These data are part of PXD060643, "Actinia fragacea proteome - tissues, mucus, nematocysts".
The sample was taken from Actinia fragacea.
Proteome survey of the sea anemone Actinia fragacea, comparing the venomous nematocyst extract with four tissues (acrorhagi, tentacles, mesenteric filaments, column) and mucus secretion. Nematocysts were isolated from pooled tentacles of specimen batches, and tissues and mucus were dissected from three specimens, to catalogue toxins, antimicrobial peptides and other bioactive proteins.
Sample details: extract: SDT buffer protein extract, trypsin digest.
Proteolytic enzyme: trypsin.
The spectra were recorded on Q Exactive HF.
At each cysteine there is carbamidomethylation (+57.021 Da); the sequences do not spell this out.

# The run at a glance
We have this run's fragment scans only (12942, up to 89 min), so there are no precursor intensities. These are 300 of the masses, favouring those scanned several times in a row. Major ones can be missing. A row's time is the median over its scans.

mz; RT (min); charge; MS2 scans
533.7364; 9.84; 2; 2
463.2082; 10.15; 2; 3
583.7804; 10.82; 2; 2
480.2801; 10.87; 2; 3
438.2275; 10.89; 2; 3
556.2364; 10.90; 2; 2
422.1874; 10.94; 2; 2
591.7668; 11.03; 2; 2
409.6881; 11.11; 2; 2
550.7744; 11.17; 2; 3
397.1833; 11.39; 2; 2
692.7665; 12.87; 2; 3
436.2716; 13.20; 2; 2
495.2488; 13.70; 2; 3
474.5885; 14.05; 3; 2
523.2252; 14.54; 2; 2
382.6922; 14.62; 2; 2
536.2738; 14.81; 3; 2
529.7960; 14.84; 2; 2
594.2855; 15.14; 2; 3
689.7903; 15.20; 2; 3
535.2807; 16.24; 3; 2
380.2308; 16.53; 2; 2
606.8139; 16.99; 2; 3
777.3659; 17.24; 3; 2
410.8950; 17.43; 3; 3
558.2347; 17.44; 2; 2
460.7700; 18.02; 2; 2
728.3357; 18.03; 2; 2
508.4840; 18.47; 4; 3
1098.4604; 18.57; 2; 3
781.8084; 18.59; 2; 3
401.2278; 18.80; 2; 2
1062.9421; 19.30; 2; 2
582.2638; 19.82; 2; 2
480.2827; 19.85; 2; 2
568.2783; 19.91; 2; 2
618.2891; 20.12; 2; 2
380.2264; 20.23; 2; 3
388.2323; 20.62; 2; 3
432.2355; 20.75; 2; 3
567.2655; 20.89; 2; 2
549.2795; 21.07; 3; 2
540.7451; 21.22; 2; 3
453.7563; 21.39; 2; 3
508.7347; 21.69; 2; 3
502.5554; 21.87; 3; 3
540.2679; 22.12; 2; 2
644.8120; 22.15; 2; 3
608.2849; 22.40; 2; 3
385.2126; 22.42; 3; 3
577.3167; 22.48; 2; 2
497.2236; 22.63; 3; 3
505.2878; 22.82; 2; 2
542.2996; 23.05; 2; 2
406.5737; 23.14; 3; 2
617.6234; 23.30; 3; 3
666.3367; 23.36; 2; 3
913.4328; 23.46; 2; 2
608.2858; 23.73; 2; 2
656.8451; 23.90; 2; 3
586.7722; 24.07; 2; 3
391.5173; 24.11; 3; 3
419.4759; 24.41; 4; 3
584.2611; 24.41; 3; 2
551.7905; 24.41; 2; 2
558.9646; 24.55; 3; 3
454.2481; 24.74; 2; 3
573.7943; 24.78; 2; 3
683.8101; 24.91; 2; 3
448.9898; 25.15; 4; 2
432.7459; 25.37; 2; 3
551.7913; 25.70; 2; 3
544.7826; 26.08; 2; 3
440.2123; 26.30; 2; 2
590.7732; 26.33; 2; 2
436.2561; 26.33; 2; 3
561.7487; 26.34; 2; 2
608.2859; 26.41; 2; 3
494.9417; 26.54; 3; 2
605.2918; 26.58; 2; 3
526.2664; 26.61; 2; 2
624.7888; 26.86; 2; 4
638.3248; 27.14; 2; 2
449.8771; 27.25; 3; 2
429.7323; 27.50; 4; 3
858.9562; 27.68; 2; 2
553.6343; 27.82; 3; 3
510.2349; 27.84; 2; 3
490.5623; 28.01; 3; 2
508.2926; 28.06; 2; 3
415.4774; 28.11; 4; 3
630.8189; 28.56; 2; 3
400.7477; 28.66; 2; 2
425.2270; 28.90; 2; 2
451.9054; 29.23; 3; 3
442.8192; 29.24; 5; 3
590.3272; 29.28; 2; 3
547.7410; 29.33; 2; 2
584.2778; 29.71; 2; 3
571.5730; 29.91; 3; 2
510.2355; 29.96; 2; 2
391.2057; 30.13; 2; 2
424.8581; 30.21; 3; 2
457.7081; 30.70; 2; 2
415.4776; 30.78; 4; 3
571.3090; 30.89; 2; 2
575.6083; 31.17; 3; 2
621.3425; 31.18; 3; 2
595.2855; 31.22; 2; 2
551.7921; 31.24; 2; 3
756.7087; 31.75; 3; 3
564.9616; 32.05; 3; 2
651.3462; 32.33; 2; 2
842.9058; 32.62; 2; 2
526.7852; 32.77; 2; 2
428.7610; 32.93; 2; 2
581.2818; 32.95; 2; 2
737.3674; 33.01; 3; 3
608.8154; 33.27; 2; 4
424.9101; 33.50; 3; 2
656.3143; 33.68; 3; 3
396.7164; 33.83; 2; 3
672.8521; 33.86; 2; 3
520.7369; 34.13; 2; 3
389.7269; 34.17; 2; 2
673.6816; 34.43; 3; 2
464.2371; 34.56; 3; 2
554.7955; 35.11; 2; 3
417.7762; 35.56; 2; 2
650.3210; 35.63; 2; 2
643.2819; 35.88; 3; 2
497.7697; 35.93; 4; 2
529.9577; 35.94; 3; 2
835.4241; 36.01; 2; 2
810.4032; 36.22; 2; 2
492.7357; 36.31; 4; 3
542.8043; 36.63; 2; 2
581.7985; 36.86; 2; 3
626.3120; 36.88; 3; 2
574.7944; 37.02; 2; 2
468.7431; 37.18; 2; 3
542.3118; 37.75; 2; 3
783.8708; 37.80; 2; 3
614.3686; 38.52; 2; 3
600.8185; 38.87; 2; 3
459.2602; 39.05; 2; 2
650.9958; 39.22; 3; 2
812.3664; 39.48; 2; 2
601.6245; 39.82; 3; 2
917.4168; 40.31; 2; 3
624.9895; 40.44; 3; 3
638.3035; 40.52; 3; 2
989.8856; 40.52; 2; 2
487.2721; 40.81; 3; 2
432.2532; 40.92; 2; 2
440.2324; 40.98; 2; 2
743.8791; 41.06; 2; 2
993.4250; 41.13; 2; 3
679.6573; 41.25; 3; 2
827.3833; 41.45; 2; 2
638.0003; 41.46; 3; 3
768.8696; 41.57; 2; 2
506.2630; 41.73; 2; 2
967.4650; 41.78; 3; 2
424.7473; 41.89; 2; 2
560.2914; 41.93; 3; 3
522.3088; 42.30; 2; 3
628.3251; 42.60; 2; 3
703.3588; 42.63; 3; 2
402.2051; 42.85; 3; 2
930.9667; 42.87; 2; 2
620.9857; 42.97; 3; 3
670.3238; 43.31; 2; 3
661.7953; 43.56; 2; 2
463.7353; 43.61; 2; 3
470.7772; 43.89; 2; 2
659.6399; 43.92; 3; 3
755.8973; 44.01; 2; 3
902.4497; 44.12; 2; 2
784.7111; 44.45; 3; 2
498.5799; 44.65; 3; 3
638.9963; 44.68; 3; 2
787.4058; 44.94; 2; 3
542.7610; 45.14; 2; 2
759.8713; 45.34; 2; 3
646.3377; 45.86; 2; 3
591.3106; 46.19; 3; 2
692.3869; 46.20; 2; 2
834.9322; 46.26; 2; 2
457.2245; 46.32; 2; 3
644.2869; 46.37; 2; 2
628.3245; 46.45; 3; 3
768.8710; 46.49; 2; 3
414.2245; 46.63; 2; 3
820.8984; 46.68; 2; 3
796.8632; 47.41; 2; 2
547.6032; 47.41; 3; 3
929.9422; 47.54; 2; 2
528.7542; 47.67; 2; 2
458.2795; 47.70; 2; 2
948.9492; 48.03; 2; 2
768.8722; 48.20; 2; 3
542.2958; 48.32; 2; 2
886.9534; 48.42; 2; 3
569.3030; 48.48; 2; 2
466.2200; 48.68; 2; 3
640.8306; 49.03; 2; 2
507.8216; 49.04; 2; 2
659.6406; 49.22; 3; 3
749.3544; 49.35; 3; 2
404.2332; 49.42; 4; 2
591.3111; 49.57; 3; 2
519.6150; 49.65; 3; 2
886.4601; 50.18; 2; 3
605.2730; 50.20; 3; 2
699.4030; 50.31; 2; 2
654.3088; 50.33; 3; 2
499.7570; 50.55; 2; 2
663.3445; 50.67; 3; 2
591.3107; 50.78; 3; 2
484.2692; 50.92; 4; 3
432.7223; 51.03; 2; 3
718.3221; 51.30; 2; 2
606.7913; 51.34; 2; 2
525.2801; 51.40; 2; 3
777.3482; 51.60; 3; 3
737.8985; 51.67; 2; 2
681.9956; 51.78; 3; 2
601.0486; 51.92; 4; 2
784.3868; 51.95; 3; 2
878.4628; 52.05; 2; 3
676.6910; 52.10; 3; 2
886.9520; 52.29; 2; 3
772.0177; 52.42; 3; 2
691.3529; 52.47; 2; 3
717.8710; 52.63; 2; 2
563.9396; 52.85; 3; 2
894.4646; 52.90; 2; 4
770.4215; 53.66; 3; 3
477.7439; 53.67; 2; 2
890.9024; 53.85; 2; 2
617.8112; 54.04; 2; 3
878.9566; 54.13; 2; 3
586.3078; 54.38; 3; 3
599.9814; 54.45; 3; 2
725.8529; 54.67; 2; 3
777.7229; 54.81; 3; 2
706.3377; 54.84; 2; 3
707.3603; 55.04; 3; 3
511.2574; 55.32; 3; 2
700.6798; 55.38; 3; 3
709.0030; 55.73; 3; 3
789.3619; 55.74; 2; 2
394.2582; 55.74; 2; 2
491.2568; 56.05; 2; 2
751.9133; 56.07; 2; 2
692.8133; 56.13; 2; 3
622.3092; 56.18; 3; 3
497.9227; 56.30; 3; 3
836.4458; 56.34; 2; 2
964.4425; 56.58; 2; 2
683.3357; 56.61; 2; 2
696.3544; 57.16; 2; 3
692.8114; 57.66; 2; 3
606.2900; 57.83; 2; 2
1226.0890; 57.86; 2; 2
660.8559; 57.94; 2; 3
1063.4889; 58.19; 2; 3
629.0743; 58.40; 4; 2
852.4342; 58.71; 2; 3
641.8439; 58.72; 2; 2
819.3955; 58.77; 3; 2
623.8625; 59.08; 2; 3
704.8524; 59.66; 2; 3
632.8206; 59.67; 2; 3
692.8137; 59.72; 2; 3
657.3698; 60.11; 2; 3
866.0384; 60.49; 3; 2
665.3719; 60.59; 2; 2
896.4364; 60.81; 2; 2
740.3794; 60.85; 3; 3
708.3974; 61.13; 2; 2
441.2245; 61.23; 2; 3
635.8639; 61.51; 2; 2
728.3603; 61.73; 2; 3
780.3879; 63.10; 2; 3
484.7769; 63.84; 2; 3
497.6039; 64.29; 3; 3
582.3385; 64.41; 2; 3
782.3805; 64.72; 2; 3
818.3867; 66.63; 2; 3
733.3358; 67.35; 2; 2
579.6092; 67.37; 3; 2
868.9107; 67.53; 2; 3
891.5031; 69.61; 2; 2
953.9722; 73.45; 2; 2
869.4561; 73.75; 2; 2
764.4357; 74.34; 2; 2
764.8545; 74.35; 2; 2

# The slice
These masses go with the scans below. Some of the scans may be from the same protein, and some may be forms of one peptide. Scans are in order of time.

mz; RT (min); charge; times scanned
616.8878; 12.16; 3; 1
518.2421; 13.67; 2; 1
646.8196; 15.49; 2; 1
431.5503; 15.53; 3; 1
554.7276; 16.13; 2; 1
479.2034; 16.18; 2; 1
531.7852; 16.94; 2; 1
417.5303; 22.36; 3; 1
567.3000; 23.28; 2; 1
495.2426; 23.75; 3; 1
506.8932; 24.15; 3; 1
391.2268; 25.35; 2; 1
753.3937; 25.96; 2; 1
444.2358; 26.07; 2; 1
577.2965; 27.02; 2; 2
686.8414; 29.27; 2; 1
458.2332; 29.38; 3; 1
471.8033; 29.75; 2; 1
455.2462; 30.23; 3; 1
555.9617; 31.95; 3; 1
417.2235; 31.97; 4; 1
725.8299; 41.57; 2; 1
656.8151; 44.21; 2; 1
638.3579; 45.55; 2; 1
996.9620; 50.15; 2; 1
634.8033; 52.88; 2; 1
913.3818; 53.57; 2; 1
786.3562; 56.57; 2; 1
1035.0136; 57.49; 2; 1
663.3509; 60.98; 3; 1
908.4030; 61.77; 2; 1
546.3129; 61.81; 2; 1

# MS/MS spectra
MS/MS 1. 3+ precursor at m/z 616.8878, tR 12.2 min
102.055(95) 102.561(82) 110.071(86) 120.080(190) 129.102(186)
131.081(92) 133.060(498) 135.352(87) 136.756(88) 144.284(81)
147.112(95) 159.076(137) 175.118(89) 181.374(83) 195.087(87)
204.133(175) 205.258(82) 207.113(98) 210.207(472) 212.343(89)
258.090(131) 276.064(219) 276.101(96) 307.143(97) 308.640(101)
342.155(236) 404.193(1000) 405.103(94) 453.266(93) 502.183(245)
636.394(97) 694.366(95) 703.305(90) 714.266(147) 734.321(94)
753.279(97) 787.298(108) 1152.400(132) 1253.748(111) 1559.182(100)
Sequence: no confident match

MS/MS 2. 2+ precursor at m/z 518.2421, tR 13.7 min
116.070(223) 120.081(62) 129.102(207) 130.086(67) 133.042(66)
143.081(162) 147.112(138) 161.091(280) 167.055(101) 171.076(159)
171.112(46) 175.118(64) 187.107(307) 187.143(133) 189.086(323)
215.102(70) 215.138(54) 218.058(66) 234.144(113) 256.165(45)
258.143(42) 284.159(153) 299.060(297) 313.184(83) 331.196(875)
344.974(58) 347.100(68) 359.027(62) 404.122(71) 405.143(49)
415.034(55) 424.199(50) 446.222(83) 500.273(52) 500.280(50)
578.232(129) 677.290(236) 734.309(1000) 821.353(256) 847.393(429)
Sequence: STLGCADPSK (99%)
Peaks accounted for: y1-H2O+ (129.10), y1-NH3+ (130.09), imm. C(cam) (133.04), y1+ (147.11), a2+ (161.09), b2-H2O+ (171.08), internal LG (171.11), internal TL-CO (187.14), b2+ (189.09), internal TL (215.14), internal GC (218.06), y2+ (234.14), b3-H2O+ (284.16), y3-H2O+ (313.18), y3+ (331.20), internal CAD (347.10), internal GCAD (404.12), y8++ (424.20), y4+ (446.22), y6+ (677.29), y7+ (734.31), y8+ (847.39)

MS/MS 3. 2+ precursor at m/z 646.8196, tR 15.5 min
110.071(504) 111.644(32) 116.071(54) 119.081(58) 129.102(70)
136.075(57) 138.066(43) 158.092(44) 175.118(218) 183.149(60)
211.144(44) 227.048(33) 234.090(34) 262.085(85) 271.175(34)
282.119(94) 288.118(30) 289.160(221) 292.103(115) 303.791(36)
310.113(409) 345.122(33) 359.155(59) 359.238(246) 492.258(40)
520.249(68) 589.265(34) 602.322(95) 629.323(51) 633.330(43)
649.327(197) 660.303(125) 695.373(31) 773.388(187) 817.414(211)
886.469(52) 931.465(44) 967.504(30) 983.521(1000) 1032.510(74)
Sequence: DGHPIIAANDNR (99%)
Peaks accounted for: imm. H (110.07), y1-NH3+ (158.09), y1+ (175.12), internal PI-CO (183.15), internal PI (211.14), a3+ (282.12), y2+ (289.16), b3-H2O+ (292.10), b3+ (310.11), b5+ (520.25), y5+ (589.27), b6+ (633.33), y6+ (660.30), y7+ (773.39), y8+ (886.47), y9+ (983.52)

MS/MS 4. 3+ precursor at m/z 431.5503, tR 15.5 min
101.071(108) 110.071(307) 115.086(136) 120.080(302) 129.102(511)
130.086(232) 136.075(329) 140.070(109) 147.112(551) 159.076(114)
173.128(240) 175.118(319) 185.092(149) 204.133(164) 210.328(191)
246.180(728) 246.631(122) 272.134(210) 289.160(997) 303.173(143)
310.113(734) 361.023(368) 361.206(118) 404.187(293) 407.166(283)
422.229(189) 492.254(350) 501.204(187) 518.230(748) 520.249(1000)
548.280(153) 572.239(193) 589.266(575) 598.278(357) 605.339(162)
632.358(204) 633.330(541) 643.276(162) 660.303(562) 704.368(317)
The same neutral mass as scan 3, at another charge and at about the same time. Shared peaks include scan 3's b3+, b5+, b6+, y1+, y2+, y5+ and y6+.
Sequence: DGHPIIAANDNR (99%)
Peaks accounted for: imm. H (110.07), y1+ (175.12), y2-NH3+ (272.13), y2+ (289.16), b3+ (310.11), y3+ (404.19), b4+ (407.17), a5+ (492.25), y4-NH3+ (501.20), y4+ (518.23), b5+ (520.25), y5-NH3+ (572.24), y5+ (589.27), a6+ (605.34), b6+ (633.33), y6-NH3+ (643.28), y6+ (660.30), b7+ (704.37)

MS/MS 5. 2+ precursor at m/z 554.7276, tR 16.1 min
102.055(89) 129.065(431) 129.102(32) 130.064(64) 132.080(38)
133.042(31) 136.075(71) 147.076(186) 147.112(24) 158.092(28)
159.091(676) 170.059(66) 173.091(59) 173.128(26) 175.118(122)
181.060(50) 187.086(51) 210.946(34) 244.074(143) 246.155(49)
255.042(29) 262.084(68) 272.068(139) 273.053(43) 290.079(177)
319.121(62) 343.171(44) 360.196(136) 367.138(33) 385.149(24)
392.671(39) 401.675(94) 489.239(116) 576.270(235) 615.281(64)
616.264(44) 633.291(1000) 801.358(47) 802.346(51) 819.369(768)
Sequence: ECWGSENAR (99%)
Peaks accounted for: a1+ (102.06), imm. C(cam) (133.04), y1-NH3+ (158.09), imm. W (159.09), y1+ (175.12), y2+ (246.16), a2+ (262.08), b2-H2O+ (272.07), b2+ (290.08), y3-NH3+ (343.17), y3+ (360.20), y7-NH3++ (401.68), y4+ (489.24), y5+ (576.27), y6-H2O+ (615.28), y6-NH3+ (616.26), y6+ (633.29), y7-H2O+ (801.36), y7-NH3+ (802.35), y7+ (819.37)

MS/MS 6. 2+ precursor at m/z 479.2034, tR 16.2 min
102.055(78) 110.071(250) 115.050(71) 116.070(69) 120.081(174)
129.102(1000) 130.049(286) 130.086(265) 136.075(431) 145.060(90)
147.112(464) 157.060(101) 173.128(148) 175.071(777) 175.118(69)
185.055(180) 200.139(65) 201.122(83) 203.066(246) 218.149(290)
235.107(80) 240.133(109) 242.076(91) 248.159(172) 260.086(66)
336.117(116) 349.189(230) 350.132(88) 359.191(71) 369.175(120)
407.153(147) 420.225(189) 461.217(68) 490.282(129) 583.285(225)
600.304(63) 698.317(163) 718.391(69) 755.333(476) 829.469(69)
Sequence: DSGDYAMAK (99%)
Peaks accounted for: y1-H2O+ (129.10), y1-NH3+ (130.09), imm. Y (136.08), internal SG (145.06), y1+ (147.11), a2+ (175.07), b2-H2O+ (185.06), y2-H2O+ (200.14), y2-NH3+ (201.12), b2+ (203.07), y2+ (218.15), internal YA (235.11), b3-H2O+ (242.08), b3+ (260.09), internal GDY (336.12), y3+ (349.19), internal DYA (350.13), internal GDYA (407.15), y4+ (420.23), y5+ (583.29), y6+ (698.32), y7+ (755.33)

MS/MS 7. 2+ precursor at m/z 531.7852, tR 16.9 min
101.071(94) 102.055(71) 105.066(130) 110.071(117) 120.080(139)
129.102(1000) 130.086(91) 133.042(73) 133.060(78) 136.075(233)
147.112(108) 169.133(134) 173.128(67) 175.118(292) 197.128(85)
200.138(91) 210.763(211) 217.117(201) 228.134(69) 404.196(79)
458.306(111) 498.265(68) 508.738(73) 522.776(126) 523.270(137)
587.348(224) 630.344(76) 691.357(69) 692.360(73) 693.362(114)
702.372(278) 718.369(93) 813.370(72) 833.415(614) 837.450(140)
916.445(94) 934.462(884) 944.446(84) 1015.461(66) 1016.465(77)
Sequence: KTMDEVIAR (99%)
Peaks accounted for: imm. E (102.06), y1+ (175.12), y4+ (458.31), precursor-H2O++ (522.78), precursor-NH3++ (523.27), y5+ (587.35), y6+ (702.37), y7+ (833.42), y8-H2O+ (916.45), y8+ (934.46)

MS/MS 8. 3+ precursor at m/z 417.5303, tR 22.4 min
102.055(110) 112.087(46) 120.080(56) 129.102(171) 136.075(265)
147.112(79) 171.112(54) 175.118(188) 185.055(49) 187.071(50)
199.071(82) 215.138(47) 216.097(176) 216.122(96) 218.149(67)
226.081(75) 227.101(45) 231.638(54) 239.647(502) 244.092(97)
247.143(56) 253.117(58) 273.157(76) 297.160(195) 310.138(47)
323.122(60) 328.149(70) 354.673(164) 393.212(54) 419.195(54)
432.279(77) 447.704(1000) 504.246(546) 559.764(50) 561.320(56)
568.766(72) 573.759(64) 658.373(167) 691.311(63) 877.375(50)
Sequence: NELGEDDFRR (99%)
Peaks accounted for: imm. E (102.06), imm. R-NH3 (112.09), imm. F (120.08), internal LG (171.11), y1+ (175.12), internal GE (187.07), a2+ (216.10), b2-H2O+ (226.08), y3++ (239.65), b2+ (244.09), y4++ (297.16), y5++ (354.67), y6++ (419.20), y7++ (447.70), y8++ (504.25), y9-H2O++ (559.76), y9++ (568.77), y5-NH3+ (691.31), y7-NH3+ (877.38)

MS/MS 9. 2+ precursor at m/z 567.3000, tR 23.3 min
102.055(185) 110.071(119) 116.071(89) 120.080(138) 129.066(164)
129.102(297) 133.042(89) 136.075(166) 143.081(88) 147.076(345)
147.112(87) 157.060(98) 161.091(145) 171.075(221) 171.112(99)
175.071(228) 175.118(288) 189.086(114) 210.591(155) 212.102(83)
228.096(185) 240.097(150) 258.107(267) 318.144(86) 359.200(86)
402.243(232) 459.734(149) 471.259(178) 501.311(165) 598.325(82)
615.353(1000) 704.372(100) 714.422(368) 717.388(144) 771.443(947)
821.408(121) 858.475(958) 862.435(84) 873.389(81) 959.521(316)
Sequence: SSTSGVNVNLR (99%)
Peaks accounted for: a2+ (147.08), b2-H2O+ (157.06), internal ST-CO (161.09), internal ST-H2O (171.08), b2+ (175.07), y1+ (175.12), internal ST (189.09), b3-H2O+ (258.11), y3+ (402.24), y9-H2O++ (471.26), y4+ (501.31), y5-NH3+ (598.33), y5+ (615.35), y6+ (714.42), y7+ (771.44), y8+ (858.48), y9+ (959.52)

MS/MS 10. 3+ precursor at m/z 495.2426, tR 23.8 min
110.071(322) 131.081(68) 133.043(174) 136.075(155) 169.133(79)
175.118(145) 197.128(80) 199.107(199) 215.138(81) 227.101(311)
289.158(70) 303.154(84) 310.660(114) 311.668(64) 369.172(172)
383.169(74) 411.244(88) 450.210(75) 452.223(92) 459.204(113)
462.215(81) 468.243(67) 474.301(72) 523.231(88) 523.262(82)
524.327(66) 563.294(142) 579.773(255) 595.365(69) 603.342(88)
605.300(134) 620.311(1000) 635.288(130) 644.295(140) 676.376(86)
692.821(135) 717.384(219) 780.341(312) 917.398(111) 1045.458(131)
Sequence: VPEIGAHCPAYNR (99%)
Peaks accounted for: imm. H (110.07), imm. C(cam) (133.04), imm. Y (136.08), a2+ (169.13), y1+ (175.12), b2+ (197.13), internal PE-CO (199.11), internal PE (227.10), y2+ (289.16), y5++ (310.66), y3+ (452.22), y7++ (459.20), y12+++ (462.22), internal PEIGA (468.24), y9++ (523.23), y4+ (523.26), y10++ (579.77), internal PEIGAH (605.30), y5+ (620.31), y11-H2O++ (635.29), y11++ (644.30), y12++ (692.82), y6+ (780.34), y7+ (917.40), y9+ (1045.46)

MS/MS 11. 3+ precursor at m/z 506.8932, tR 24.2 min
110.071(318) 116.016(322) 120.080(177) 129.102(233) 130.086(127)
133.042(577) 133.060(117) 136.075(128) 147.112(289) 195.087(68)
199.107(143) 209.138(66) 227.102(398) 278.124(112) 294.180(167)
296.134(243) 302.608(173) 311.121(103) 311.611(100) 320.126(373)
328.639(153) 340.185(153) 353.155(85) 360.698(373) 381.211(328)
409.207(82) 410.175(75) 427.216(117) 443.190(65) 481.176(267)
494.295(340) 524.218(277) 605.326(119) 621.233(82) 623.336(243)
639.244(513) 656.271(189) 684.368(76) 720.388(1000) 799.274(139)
Sequence: SAHGGNDCPELSFK (99%)
Peaks accounted for: imm. H (110.07), imm. F (120.08), y1-H2O+ (129.10), y1-NH3+ (130.09), imm. C(cam) (133.04), y1+ (147.11), internal HG (195.09), internal PE-CO (199.11), internal PE (227.10), b3-H2O+ (278.12), y2+ (294.18), b3+ (296.13), b7-H2O++ (311.12), b7-NH3++ (311.61), b7++ (320.13), internal PEL (340.19), b4+ (353.16), y6++ (360.70), y3+ (381.21), b5+ (410.18), internal PELS (427.22), y4+ (494.30), b6+ (524.22), y5-H2O+ (605.33), b7-H2O+ (621.23), y5+ (623.34), b7+ (639.24), y6+ (720.39), b8+ (799.27)

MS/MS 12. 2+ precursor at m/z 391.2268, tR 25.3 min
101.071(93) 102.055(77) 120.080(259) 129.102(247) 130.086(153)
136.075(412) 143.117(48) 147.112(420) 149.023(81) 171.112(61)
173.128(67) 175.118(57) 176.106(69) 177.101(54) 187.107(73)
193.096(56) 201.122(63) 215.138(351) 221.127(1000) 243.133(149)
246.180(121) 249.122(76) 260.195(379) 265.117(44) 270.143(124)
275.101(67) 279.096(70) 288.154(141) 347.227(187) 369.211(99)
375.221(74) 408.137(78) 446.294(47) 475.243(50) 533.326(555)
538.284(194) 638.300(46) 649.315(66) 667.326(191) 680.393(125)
Sequence: TFSVTVK (99%)
Peaks accounted for: imm. F (120.08), y1-H2O+ (129.10), y1-NH3+ (130.09), y1+ (147.11), internal VT-CO (173.13), internal SV (187.11), internal VT (201.12), y4-NH3++ (215.14), a2+ (221.13), y2+ (246.18), b2+ (249.12), internal SVT-H2O (270.14), internal SVT (288.15), y3+ (347.23), y4+ (446.29), y5+ (533.33), y6+ (680.39)

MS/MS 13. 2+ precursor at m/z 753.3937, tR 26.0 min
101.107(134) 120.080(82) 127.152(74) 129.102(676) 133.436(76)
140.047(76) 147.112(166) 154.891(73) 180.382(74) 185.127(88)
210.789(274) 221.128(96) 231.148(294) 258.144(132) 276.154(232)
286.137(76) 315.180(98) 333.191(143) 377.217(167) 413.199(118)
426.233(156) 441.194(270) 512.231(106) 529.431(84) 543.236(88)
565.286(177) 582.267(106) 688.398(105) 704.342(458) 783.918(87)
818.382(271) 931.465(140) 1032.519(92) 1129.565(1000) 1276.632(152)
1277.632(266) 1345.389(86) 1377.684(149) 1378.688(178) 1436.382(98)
Sequence: KTFPTINPTTEEK (99%)
Peaks accounted for: a1+ (101.11), imm. F (120.08), y1-H2O+ (129.10), y1+ (147.11), y2-H2O+ (258.14), y2+ (276.15), b3+ (377.22), internal PTIN (426.23), y10++ (565.29), b6+ (688.40), y6+ (704.34), y7+ (818.38), y8+ (931.47), y9+ (1032.52), y10+ (1129.57), y11+ (1276.63), y12+ (1377.68), y12+ isotope (1378.69)

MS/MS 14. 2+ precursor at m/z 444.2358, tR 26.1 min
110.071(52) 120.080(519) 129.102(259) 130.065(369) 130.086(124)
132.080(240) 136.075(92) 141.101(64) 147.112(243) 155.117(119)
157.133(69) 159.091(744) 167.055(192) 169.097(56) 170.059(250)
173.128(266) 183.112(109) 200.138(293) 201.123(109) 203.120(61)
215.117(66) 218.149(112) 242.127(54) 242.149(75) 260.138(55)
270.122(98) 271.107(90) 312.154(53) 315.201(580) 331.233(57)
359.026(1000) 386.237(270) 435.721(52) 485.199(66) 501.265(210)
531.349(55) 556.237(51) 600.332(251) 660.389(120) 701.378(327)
Sequence: WTVDAPAK (99%)
Peaks accounted for: y1-H2O+ (129.10), y1-NH3+ (130.09), internal AP-CO (141.10), y1+ (147.11), imm. W (159.09), internal AP (169.10), y2-H2O+ (200.14), y2-NH3+ (201.12), y2+ (218.15), y5-H2O++ (242.13), a2+ (260.14), b2-H2O+ (270.12), y3+ (315.20), y4+ (386.24), precursor-NH3++ (435.72), y5+ (501.27), y6+ (600.33), y7+ (701.38)

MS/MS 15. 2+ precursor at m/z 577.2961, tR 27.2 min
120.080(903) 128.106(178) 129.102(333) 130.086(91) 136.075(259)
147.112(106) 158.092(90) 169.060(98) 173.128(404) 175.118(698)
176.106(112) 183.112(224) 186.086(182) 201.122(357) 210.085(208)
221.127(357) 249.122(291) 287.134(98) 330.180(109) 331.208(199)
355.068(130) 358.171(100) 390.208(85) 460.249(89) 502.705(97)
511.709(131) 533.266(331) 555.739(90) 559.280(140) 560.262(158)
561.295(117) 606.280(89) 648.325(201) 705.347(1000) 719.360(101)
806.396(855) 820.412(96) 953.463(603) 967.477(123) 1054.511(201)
Sequence: VTFTGSTEVGR (99%)
Peaks accounted for: imm. F (120.08), y1-NH3+ (158.09), a2+ (173.13), y1+ (175.12), b2-H2O+ (183.11), b2+ (201.12), internal TF-CO (221.13), internal TF (249.12), b3-H2O+ (330.18), y3+ (331.21), y4+ (460.25), y5+ (561.30), y6+ (648.33), y7+ (705.35), y8+ (806.40), y9+ (953.46), y10+ (1054.51)

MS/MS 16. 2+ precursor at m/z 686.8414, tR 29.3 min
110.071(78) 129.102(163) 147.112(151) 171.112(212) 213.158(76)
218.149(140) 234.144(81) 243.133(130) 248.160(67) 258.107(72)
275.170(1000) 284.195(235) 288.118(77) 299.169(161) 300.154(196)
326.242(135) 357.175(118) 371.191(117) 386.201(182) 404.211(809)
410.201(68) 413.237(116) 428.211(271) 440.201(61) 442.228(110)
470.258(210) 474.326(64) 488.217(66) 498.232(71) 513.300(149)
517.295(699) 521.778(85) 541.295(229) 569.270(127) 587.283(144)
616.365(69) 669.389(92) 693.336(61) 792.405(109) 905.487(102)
Sequence: GSWHLVADSSVSK (90%)
Peaks accounted for: imm. H (110.07), y1-H2O+ (129.10), y1+ (147.11), y2+ (234.14), y10++ (521.78), y7+ (693.34), y8+ (792.41), y9+ (905.49)

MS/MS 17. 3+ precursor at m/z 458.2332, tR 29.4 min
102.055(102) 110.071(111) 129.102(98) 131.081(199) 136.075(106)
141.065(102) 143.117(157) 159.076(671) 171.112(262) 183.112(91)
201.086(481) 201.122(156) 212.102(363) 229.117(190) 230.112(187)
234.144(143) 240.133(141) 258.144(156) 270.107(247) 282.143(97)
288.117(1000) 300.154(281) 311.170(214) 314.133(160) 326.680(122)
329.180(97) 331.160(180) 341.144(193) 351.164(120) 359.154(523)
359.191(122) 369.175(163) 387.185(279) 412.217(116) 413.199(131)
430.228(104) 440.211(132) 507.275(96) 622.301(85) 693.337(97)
Sequence: GSWHLVADSSVSK (90%)
Peaks accounted for: imm. H (110.07), y1-H2O+ (129.10), y2+ (234.14), b5-H2O++ (282.14), y5+ (507.28), y6+ (622.30), y7+ (693.34)

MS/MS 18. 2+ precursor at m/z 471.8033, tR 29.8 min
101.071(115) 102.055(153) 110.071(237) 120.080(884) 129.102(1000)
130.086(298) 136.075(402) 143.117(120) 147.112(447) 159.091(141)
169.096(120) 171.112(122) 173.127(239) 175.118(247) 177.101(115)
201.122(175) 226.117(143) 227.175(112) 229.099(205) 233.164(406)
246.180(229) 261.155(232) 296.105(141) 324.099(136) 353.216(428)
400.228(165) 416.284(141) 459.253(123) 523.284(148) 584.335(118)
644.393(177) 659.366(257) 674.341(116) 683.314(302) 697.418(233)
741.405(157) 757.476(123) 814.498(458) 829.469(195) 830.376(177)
Sequence: KGIIDGIVK (99%)
Peaks accounted for: y1-H2O+ (129.10), y1-NH3+ (130.09), y1+ (147.11), b2-NH3+ (169.10), y2+ (246.18), y4+ (416.28), b6+ (584.34), y6+ (644.39), b7+ (697.42), y7+ (757.48), y8+ (814.50)

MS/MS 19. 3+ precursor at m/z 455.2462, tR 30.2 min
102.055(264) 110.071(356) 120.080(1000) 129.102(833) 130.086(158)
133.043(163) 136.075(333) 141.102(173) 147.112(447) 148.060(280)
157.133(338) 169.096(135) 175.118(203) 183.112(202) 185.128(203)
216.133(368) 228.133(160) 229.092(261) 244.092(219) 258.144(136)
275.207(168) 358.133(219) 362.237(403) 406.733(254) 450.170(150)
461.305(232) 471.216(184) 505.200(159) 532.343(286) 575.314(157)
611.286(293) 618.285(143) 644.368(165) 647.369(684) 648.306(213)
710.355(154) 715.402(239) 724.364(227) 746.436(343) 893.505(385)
Sequence: INNEFVDAVSKK (99%)
Peaks accounted for: imm. E (102.06), imm. F (120.08), y1-H2O+ (129.10), y1-NH3+ (130.09), y1+ (147.11), internal SK (216.13), b2+ (228.13), internal NN (229.09), internal NE (244.09), internal AVS (258.14), y2+ (275.21), internal NNE (358.13), y3+ (362.24), y4+ (461.31), b4+ (471.22), internal NNEF (505.20), y5+ (532.34), b5+ (618.29), y6+ (647.37), y7+ (746.44), y8+ (893.51)

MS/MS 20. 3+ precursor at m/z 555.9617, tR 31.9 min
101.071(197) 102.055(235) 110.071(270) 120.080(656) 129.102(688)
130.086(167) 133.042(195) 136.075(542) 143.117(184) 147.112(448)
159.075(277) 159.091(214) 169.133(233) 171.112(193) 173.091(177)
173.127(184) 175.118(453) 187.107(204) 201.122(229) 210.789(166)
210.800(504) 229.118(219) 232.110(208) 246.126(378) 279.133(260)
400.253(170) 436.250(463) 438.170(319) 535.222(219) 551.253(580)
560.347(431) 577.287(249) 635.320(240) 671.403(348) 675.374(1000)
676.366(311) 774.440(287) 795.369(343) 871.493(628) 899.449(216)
Sequence: ANHDIPFPVDGTVKR (99%)
Peaks accounted for: imm. H (110.07), imm. F (120.08), internal GT (159.08), internal TV-CO (173.13), y1+ (175.12), internal TV (201.12), internal DI (229.12), y8++ (436.25), b4+ (438.17), b5+ (551.25), y5+ (560.35), y6+ (675.37), y7+ (774.44), b7+ (795.37), y8+ (871.49)

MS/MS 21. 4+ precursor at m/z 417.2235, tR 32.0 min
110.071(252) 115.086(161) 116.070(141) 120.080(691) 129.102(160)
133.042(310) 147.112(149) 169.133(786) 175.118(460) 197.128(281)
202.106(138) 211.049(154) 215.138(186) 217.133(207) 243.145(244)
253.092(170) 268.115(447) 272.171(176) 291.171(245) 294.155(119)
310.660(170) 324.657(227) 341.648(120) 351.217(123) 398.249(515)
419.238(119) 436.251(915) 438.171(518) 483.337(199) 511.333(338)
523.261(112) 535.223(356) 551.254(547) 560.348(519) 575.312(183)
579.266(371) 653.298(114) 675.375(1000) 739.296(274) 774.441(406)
Same neutral mass as scan 20, in a different charge state and at about the same time. Shared peaks include that scan's b4+, b5+, y1+, y5+, y6+, y7+ and y8++.
Sequence: ANHDIPFPVDGTVKR (99%)
Peaks accounted for: imm. H (110.07), imm. F (120.08), internal PV-CO (169.13), y1+ (175.12), internal PV (197.13), internal HD (253.09), y8+++ (291.17), b6++ (324.66), y8++ (436.25), b4+ (438.17), a5+ (523.26), b5+ (551.25), y5+ (560.35), y6+ (675.38), y7+ (774.44)

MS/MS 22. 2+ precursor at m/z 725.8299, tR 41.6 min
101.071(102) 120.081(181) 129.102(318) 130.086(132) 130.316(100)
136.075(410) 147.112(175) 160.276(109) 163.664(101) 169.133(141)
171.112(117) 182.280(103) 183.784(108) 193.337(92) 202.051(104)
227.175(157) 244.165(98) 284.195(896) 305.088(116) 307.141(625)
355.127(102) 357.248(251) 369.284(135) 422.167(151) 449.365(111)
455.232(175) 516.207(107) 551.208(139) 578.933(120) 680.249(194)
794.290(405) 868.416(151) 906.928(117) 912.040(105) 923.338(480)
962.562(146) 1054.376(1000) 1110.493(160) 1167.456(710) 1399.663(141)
Sequence: LGILMENEEDCK (99%)
Peaks accounted for: y1-H2O+ (129.10), y1-NH3+ (130.09), y1+ (147.11), b2+ (171.11), internal IL (227.18), b3+ (284.20), y2+ (307.14), y3+ (422.17), y4+ (551.21), y5+ (680.25), y6+ (794.29), y7+ (923.34), y8+ (1054.38), y9+ (1167.46)

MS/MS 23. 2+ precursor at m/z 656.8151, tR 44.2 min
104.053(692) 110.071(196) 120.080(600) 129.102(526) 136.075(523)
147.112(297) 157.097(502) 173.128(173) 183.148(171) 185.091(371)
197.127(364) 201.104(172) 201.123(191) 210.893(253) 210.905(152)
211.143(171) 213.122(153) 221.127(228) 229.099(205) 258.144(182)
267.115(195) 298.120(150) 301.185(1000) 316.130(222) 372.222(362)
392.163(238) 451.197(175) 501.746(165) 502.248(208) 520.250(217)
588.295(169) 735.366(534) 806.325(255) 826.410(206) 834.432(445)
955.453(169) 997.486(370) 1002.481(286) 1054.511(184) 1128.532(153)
Sequence: SPMYVFTDAPGK (99%)
Peaks accounted for: imm. M (104.05), imm. F (120.08), y1-H2O+ (129.10), imm. Y (136.08), y1+ (147.11), a2+ (157.10), b2+ (185.09), internal PM-CO (201.10), internal PM (229.10), b3-H2O+ (298.12), y3+ (301.19), b3+ (316.13), y4+ (372.22), internal PMY (392.16), y6+ (588.30), y7+ (735.37), y8+ (834.43), y9+ (997.49), y10+ (1128.53)

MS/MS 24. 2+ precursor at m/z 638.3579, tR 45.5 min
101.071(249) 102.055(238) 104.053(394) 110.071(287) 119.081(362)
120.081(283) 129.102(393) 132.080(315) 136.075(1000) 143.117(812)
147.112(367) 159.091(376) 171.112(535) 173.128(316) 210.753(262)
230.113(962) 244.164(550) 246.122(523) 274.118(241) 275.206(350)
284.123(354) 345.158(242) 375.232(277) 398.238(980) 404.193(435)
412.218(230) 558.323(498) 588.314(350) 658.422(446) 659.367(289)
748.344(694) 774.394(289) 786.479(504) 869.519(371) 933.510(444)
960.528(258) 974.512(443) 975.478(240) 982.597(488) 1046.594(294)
Sequence: TQIM[Oxidation]QGLLSIR (99%)
Peaks accounted for: imm. Q (101.07), imm. M (104.05), b2+ (230.11), y3+ (375.23), y6+ (658.42), y7+ (786.48), y8-CH4SO+ (869.52), y8+ (933.51), y9-CH4SO+ (982.60), y9+ (1046.59)

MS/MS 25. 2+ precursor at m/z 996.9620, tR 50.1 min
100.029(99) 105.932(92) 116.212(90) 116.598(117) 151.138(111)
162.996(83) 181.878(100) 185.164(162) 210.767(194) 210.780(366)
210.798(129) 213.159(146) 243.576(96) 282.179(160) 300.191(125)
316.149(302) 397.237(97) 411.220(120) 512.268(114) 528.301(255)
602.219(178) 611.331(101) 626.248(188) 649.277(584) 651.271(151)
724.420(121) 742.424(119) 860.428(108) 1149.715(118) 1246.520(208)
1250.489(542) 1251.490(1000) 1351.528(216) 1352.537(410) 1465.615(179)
Sequence: LVSLDITPCSEQ[Deamidated]PCNMK (80%) or LVSLDITPCSEQPCNMK with an M+1 precursor (5%)
The extra dalton could be deamidation or an isotope peak.
Peaks accounted for, taking the likeliest candidate: a2+ (185.16), b2+ (213.16), b3-H2O+ (282.18), b3+ (300.19), internal SLD (316.15), b5+ (528.30), y10++ (626.25), y5+ (649.28), b7-H2O+ (724.42), b7+ (742.42), y10+ (1251.49), y11+ (1352.54), y12+ (1465.62)

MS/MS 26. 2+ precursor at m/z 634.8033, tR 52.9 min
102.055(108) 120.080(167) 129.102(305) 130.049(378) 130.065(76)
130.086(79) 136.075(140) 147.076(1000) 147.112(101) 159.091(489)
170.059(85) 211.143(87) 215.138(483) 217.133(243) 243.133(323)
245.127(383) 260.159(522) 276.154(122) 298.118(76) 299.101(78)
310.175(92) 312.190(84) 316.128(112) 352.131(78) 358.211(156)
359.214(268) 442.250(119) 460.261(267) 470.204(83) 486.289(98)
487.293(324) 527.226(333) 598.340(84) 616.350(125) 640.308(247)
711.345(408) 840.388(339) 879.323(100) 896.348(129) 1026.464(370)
Sequence: LEWEALGCYK (99%)
Peaks accounted for: imm. E (102.06), y1-H2O+ (129.10), y1-NH3+ (130.09), imm. Y (136.08), y1+ (147.11), imm. W (159.09), a2+ (215.14), b2+ (243.13), y2+ (310.18), y3+ (470.20), y4+ (527.23), y5+ (640.31), y6+ (711.35), y7+ (840.39), y8+ (1026.46)

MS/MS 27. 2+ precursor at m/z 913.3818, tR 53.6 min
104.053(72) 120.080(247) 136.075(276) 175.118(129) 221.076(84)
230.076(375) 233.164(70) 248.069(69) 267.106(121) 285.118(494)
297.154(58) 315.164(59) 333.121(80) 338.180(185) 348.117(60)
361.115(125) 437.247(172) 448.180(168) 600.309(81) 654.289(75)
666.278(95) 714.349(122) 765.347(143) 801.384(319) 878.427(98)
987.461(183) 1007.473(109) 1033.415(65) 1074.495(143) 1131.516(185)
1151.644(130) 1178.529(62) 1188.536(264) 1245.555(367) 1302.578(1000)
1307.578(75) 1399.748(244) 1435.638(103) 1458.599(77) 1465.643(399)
Sequence: GDGMYGGGGSWSNYVYR (99%)
Peaks accounted for: imm. M (104.05), imm. Y (136.08), y1+ (175.12), b3+ (230.08), a4+ (333.12), y2+ (338.18), b4+ (361.12), y3+ (437.25), y4+ (600.31), y5+ (714.35), y6+ (801.38), y7+ (987.46), y8+ (1074.50), y9+ (1131.52), y10+ (1188.54), y11+ (1245.56), y12+ (1302.58), y13+ (1465.64)

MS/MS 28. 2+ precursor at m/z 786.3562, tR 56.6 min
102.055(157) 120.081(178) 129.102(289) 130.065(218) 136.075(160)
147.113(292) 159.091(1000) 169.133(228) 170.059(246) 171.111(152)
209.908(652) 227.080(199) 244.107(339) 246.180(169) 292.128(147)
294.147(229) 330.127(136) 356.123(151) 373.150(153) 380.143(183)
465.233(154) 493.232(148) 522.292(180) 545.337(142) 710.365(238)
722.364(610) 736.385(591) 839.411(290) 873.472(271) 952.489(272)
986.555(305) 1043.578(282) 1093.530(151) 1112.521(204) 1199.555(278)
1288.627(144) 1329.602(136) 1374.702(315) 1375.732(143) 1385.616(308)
Sequence: WGESCLESFTEVK (99%)
Peaks accounted for: imm. E (102.06), imm. F (120.08), y1-H2O+ (129.10), y1+ (147.11), imm. W (159.09), b2+ (244.11), y2+ (246.18), b3+ (373.15), y6+ (710.37), y7+ (839.41), y8+ (952.49), y9+ (1112.52), y10+ (1199.56), y12+ (1385.62)

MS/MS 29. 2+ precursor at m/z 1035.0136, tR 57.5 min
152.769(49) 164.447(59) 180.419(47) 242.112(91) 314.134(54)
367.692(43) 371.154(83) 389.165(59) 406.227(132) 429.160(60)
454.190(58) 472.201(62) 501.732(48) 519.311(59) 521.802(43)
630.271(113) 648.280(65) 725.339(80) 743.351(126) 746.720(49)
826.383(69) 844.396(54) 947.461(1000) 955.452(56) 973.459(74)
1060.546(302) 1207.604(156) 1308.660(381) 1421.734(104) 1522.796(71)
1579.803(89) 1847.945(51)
Sequence: GTTETGTLTFIPSEDITSAK (99%)
Peaks accounted for: b3-H2O+ (242.11), internal PSE (314.13), b4-H2O+ (371.15), b4+ (389.17), y4+ (406.23), internal PSED (429.16), b5-H2O+ (472.20), y5+ (519.31), b7-H2O+ (630.27), b7+ (648.28), b8-H2O+ (743.35), b9-H2O+ (844.40), y9+ (947.46), y10+ (1060.55), y11+ (1207.60), y12+ (1308.66), y13+ (1421.73), y14+ (1522.80), y15+ (1579.80)

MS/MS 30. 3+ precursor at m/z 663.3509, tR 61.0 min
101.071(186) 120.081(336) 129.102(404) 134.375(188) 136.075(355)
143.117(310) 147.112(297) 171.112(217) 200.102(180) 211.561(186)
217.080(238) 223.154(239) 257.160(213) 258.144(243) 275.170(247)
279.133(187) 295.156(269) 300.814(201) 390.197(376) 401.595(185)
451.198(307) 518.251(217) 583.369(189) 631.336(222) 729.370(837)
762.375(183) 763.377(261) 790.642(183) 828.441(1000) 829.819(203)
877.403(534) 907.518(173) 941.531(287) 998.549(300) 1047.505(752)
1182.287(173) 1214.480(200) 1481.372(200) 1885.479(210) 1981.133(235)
Sequence: KPTSSLDVLGLDMLQDQK (99%)
Peaks accounted for: imm. Q (101.07), y1-H2O+ (129.10), internal LG-CO (143.12), y1+ (147.11), internal LG (171.11), y2-H2O+ (257.16), y2-NH3+ (258.14), y2+ (275.17), y3+ (390.20), y4+ (518.25), y5+ (631.34), b7+ (729.37), y6+ (762.38), b8+ (828.44), y7+ (877.40), b9+ (941.53), b10+ (998.55), y9+ (1047.51)

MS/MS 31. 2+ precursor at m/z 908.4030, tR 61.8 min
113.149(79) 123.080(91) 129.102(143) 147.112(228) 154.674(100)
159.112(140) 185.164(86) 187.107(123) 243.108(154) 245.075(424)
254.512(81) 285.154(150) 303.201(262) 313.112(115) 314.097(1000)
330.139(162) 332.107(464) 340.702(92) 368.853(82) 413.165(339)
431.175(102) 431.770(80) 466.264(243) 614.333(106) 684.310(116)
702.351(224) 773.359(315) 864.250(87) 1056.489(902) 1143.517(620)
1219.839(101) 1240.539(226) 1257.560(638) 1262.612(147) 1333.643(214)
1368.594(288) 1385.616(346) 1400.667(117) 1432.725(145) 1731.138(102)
Sequence: not identified

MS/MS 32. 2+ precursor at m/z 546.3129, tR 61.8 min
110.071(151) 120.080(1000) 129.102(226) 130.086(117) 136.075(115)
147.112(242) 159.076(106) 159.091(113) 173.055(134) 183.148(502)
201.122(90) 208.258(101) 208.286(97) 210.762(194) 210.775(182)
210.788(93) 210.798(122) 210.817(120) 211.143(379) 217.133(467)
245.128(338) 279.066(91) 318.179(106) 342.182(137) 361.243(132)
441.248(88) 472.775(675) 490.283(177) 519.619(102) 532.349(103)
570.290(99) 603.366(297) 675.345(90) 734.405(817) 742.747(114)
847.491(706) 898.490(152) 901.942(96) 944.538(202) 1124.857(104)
Sequence: FPLMLETLK (99%)
Peaks accounted for: imm. F (120.08), y1-H2O+ (129.10), y1-NH3+ (130.09), y1+ (147.11), internal PL-CO (183.15), internal PL (211.14), a2+ (217.13), b2+ (245.13), internal PLM (342.18), y3+ (361.24), y8++ (472.78), y4+ (490.28), y5+ (603.37), y6+ (734.41), y7+ (847.49), y8+ (944.54)

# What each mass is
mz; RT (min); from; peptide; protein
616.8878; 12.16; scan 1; unassigned; -
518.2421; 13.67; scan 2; STLGCADPSK; Hemicentin-1-like (A0A6P8I0R0)
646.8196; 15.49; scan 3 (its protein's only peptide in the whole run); DGHPIIAANDNR; receptor protein-tyrosine kinase (A0A6P8H4Q2) (rests on one peptide)
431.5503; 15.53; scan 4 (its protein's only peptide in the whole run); DGHPIIAANDNR; receptor protein-tyrosine kinase (A0A6P8H4Q2) (rests on one peptide)
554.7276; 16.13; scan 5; ECWGSENAR; Hemicentin-1-like (A0A6P8I0R0)
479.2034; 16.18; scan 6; DSGDYAMAK; Alpha-endosulfine-like (A0A6P8IBL8)
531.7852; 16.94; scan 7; KTMDEVIAR; Retinal dehydrogenase 1-like (A0A6P8HH62)
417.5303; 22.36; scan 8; NELGEDDFRR; Hemicentin-1-like (A0A6P8I0R0)
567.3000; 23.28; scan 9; SSTSGVNVNLR; Hemicentin-1-like (A0A6P8I0R0)
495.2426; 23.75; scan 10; VPEIGAHCPAYNR; Hemicentin-1-like (A0A6P8I0R0)
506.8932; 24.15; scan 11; SAHGGNDCPELSFK; Hemicentin-1-like (A0A6P8I0R0)
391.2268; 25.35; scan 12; TFSVTVK; Hemicentin-1-like (A0A6P8I0R0)
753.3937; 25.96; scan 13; KTFPTINPTTEEK; Retinal dehydrogenase 1-like (A0A6P8HH62)
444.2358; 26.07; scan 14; WTVDAPAK; Hemicentin-1-like (A0A6P8I0R0)
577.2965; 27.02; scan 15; VTFTGSTEVGR; Retinal dehydrogenase 1-like (A0A6P8HH62)
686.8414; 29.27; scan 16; GSWHLVADSSVSK; Hemicentin-1-like (A0A6P8I0R0)
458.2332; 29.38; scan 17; GSWHLVADSSVSK; Hemicentin-1-like (A0A6P8I0R0)
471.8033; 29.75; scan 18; KGIIDGIVK; Hemicentin-1-like (A0A6P8I0R0)
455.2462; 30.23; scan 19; INNEFVDAVSKK; Retinal dehydrogenase 1-like (A0A6P8HH62)
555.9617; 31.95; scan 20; ANHDIPFPVDGTVKR; Hemicentin-1-like (A0A6P8I0R0)
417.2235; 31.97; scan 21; ANHDIPFPVDGTVKR; Hemicentin-1-like (A0A6P8I0R0)
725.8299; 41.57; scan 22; LGILMENEEDCK; Hemicentin-1-like (A0A6P8I0R0)
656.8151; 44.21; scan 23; SPMYVFTDAPGK; Hemicentin-1-like (A0A6P8I0R0)
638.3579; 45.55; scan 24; TQIM[Oxidation]QGLLSIR; Hemicentin-1-like (A0A6P8I0R0)
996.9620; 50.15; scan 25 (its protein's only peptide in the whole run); LVSLDITPCSEQ[Deamidated]PCNMK (uncertain); NPC intracellular cholesterol transporter 2-like (A0A6P8IYL3) (rests on one peptide)
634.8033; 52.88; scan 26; LEWEALGCYK; Hemicentin-1-like (A0A6P8I0R0)
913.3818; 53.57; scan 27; GDGMYGGGGSWSNYVYR; Hemicentin-1-like (A0A6P8I0R0)
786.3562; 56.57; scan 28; WGESCLESFTEVK; Retinal dehydrogenase 1-like (A0A6P8HH62)
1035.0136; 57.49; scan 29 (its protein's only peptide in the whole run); GTTETGTLTFIPSEDITSAK; NPC intracellular cholesterol transporter 2-like (A0A6P8IYL3) (rests on one peptide)
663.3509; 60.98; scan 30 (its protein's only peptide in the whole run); KPTSSLDVLGLDMLQDQK; ADP-ribosylation factor-binding protein GGA2-like (A0A6P8ICM4) (rests on one peptide)
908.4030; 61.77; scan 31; unassigned; -
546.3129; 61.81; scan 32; FPLMLETLK; Retinal dehydrogenase 1-like (A0A6P8HH62)

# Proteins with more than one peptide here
- Scans 2, 5, 8, 9, 10, 11, 12, 14, 16, 17, 18, 20, 21, 22, 23, 24, 26 and 27: 16 peptides of Hemicentin-1-like (LOC116297261, A0A6P8I0R0, Actinia tenebrosa). These scans cover residues 20-29, 78-86, 101-117, 138-150, 529-540, 552-561, 638-659, 666-677, 703-712, 775-789, 825-845, 965-975 and 994-1011 of its 1064 residues.
- Scans 7, 13, 15, 19, 28 and 32: 6 peptides of Retinal dehydrogenase 1-like (LOC116289168, A0A6P8HH62, Actinia tenebrosa). These scans cover residues 13-36, 158-166, 229-239, 399-407 and 465-477 of its 488 residues.
- Scans 25 and 29: 2 peptides of NPC intracellular cholesterol transporter 2-like (LOC116305190, A0A6P8IYL3, Actinia tenebrosa). These scans cover residues 38-54 and 56-75 of its 152 residues.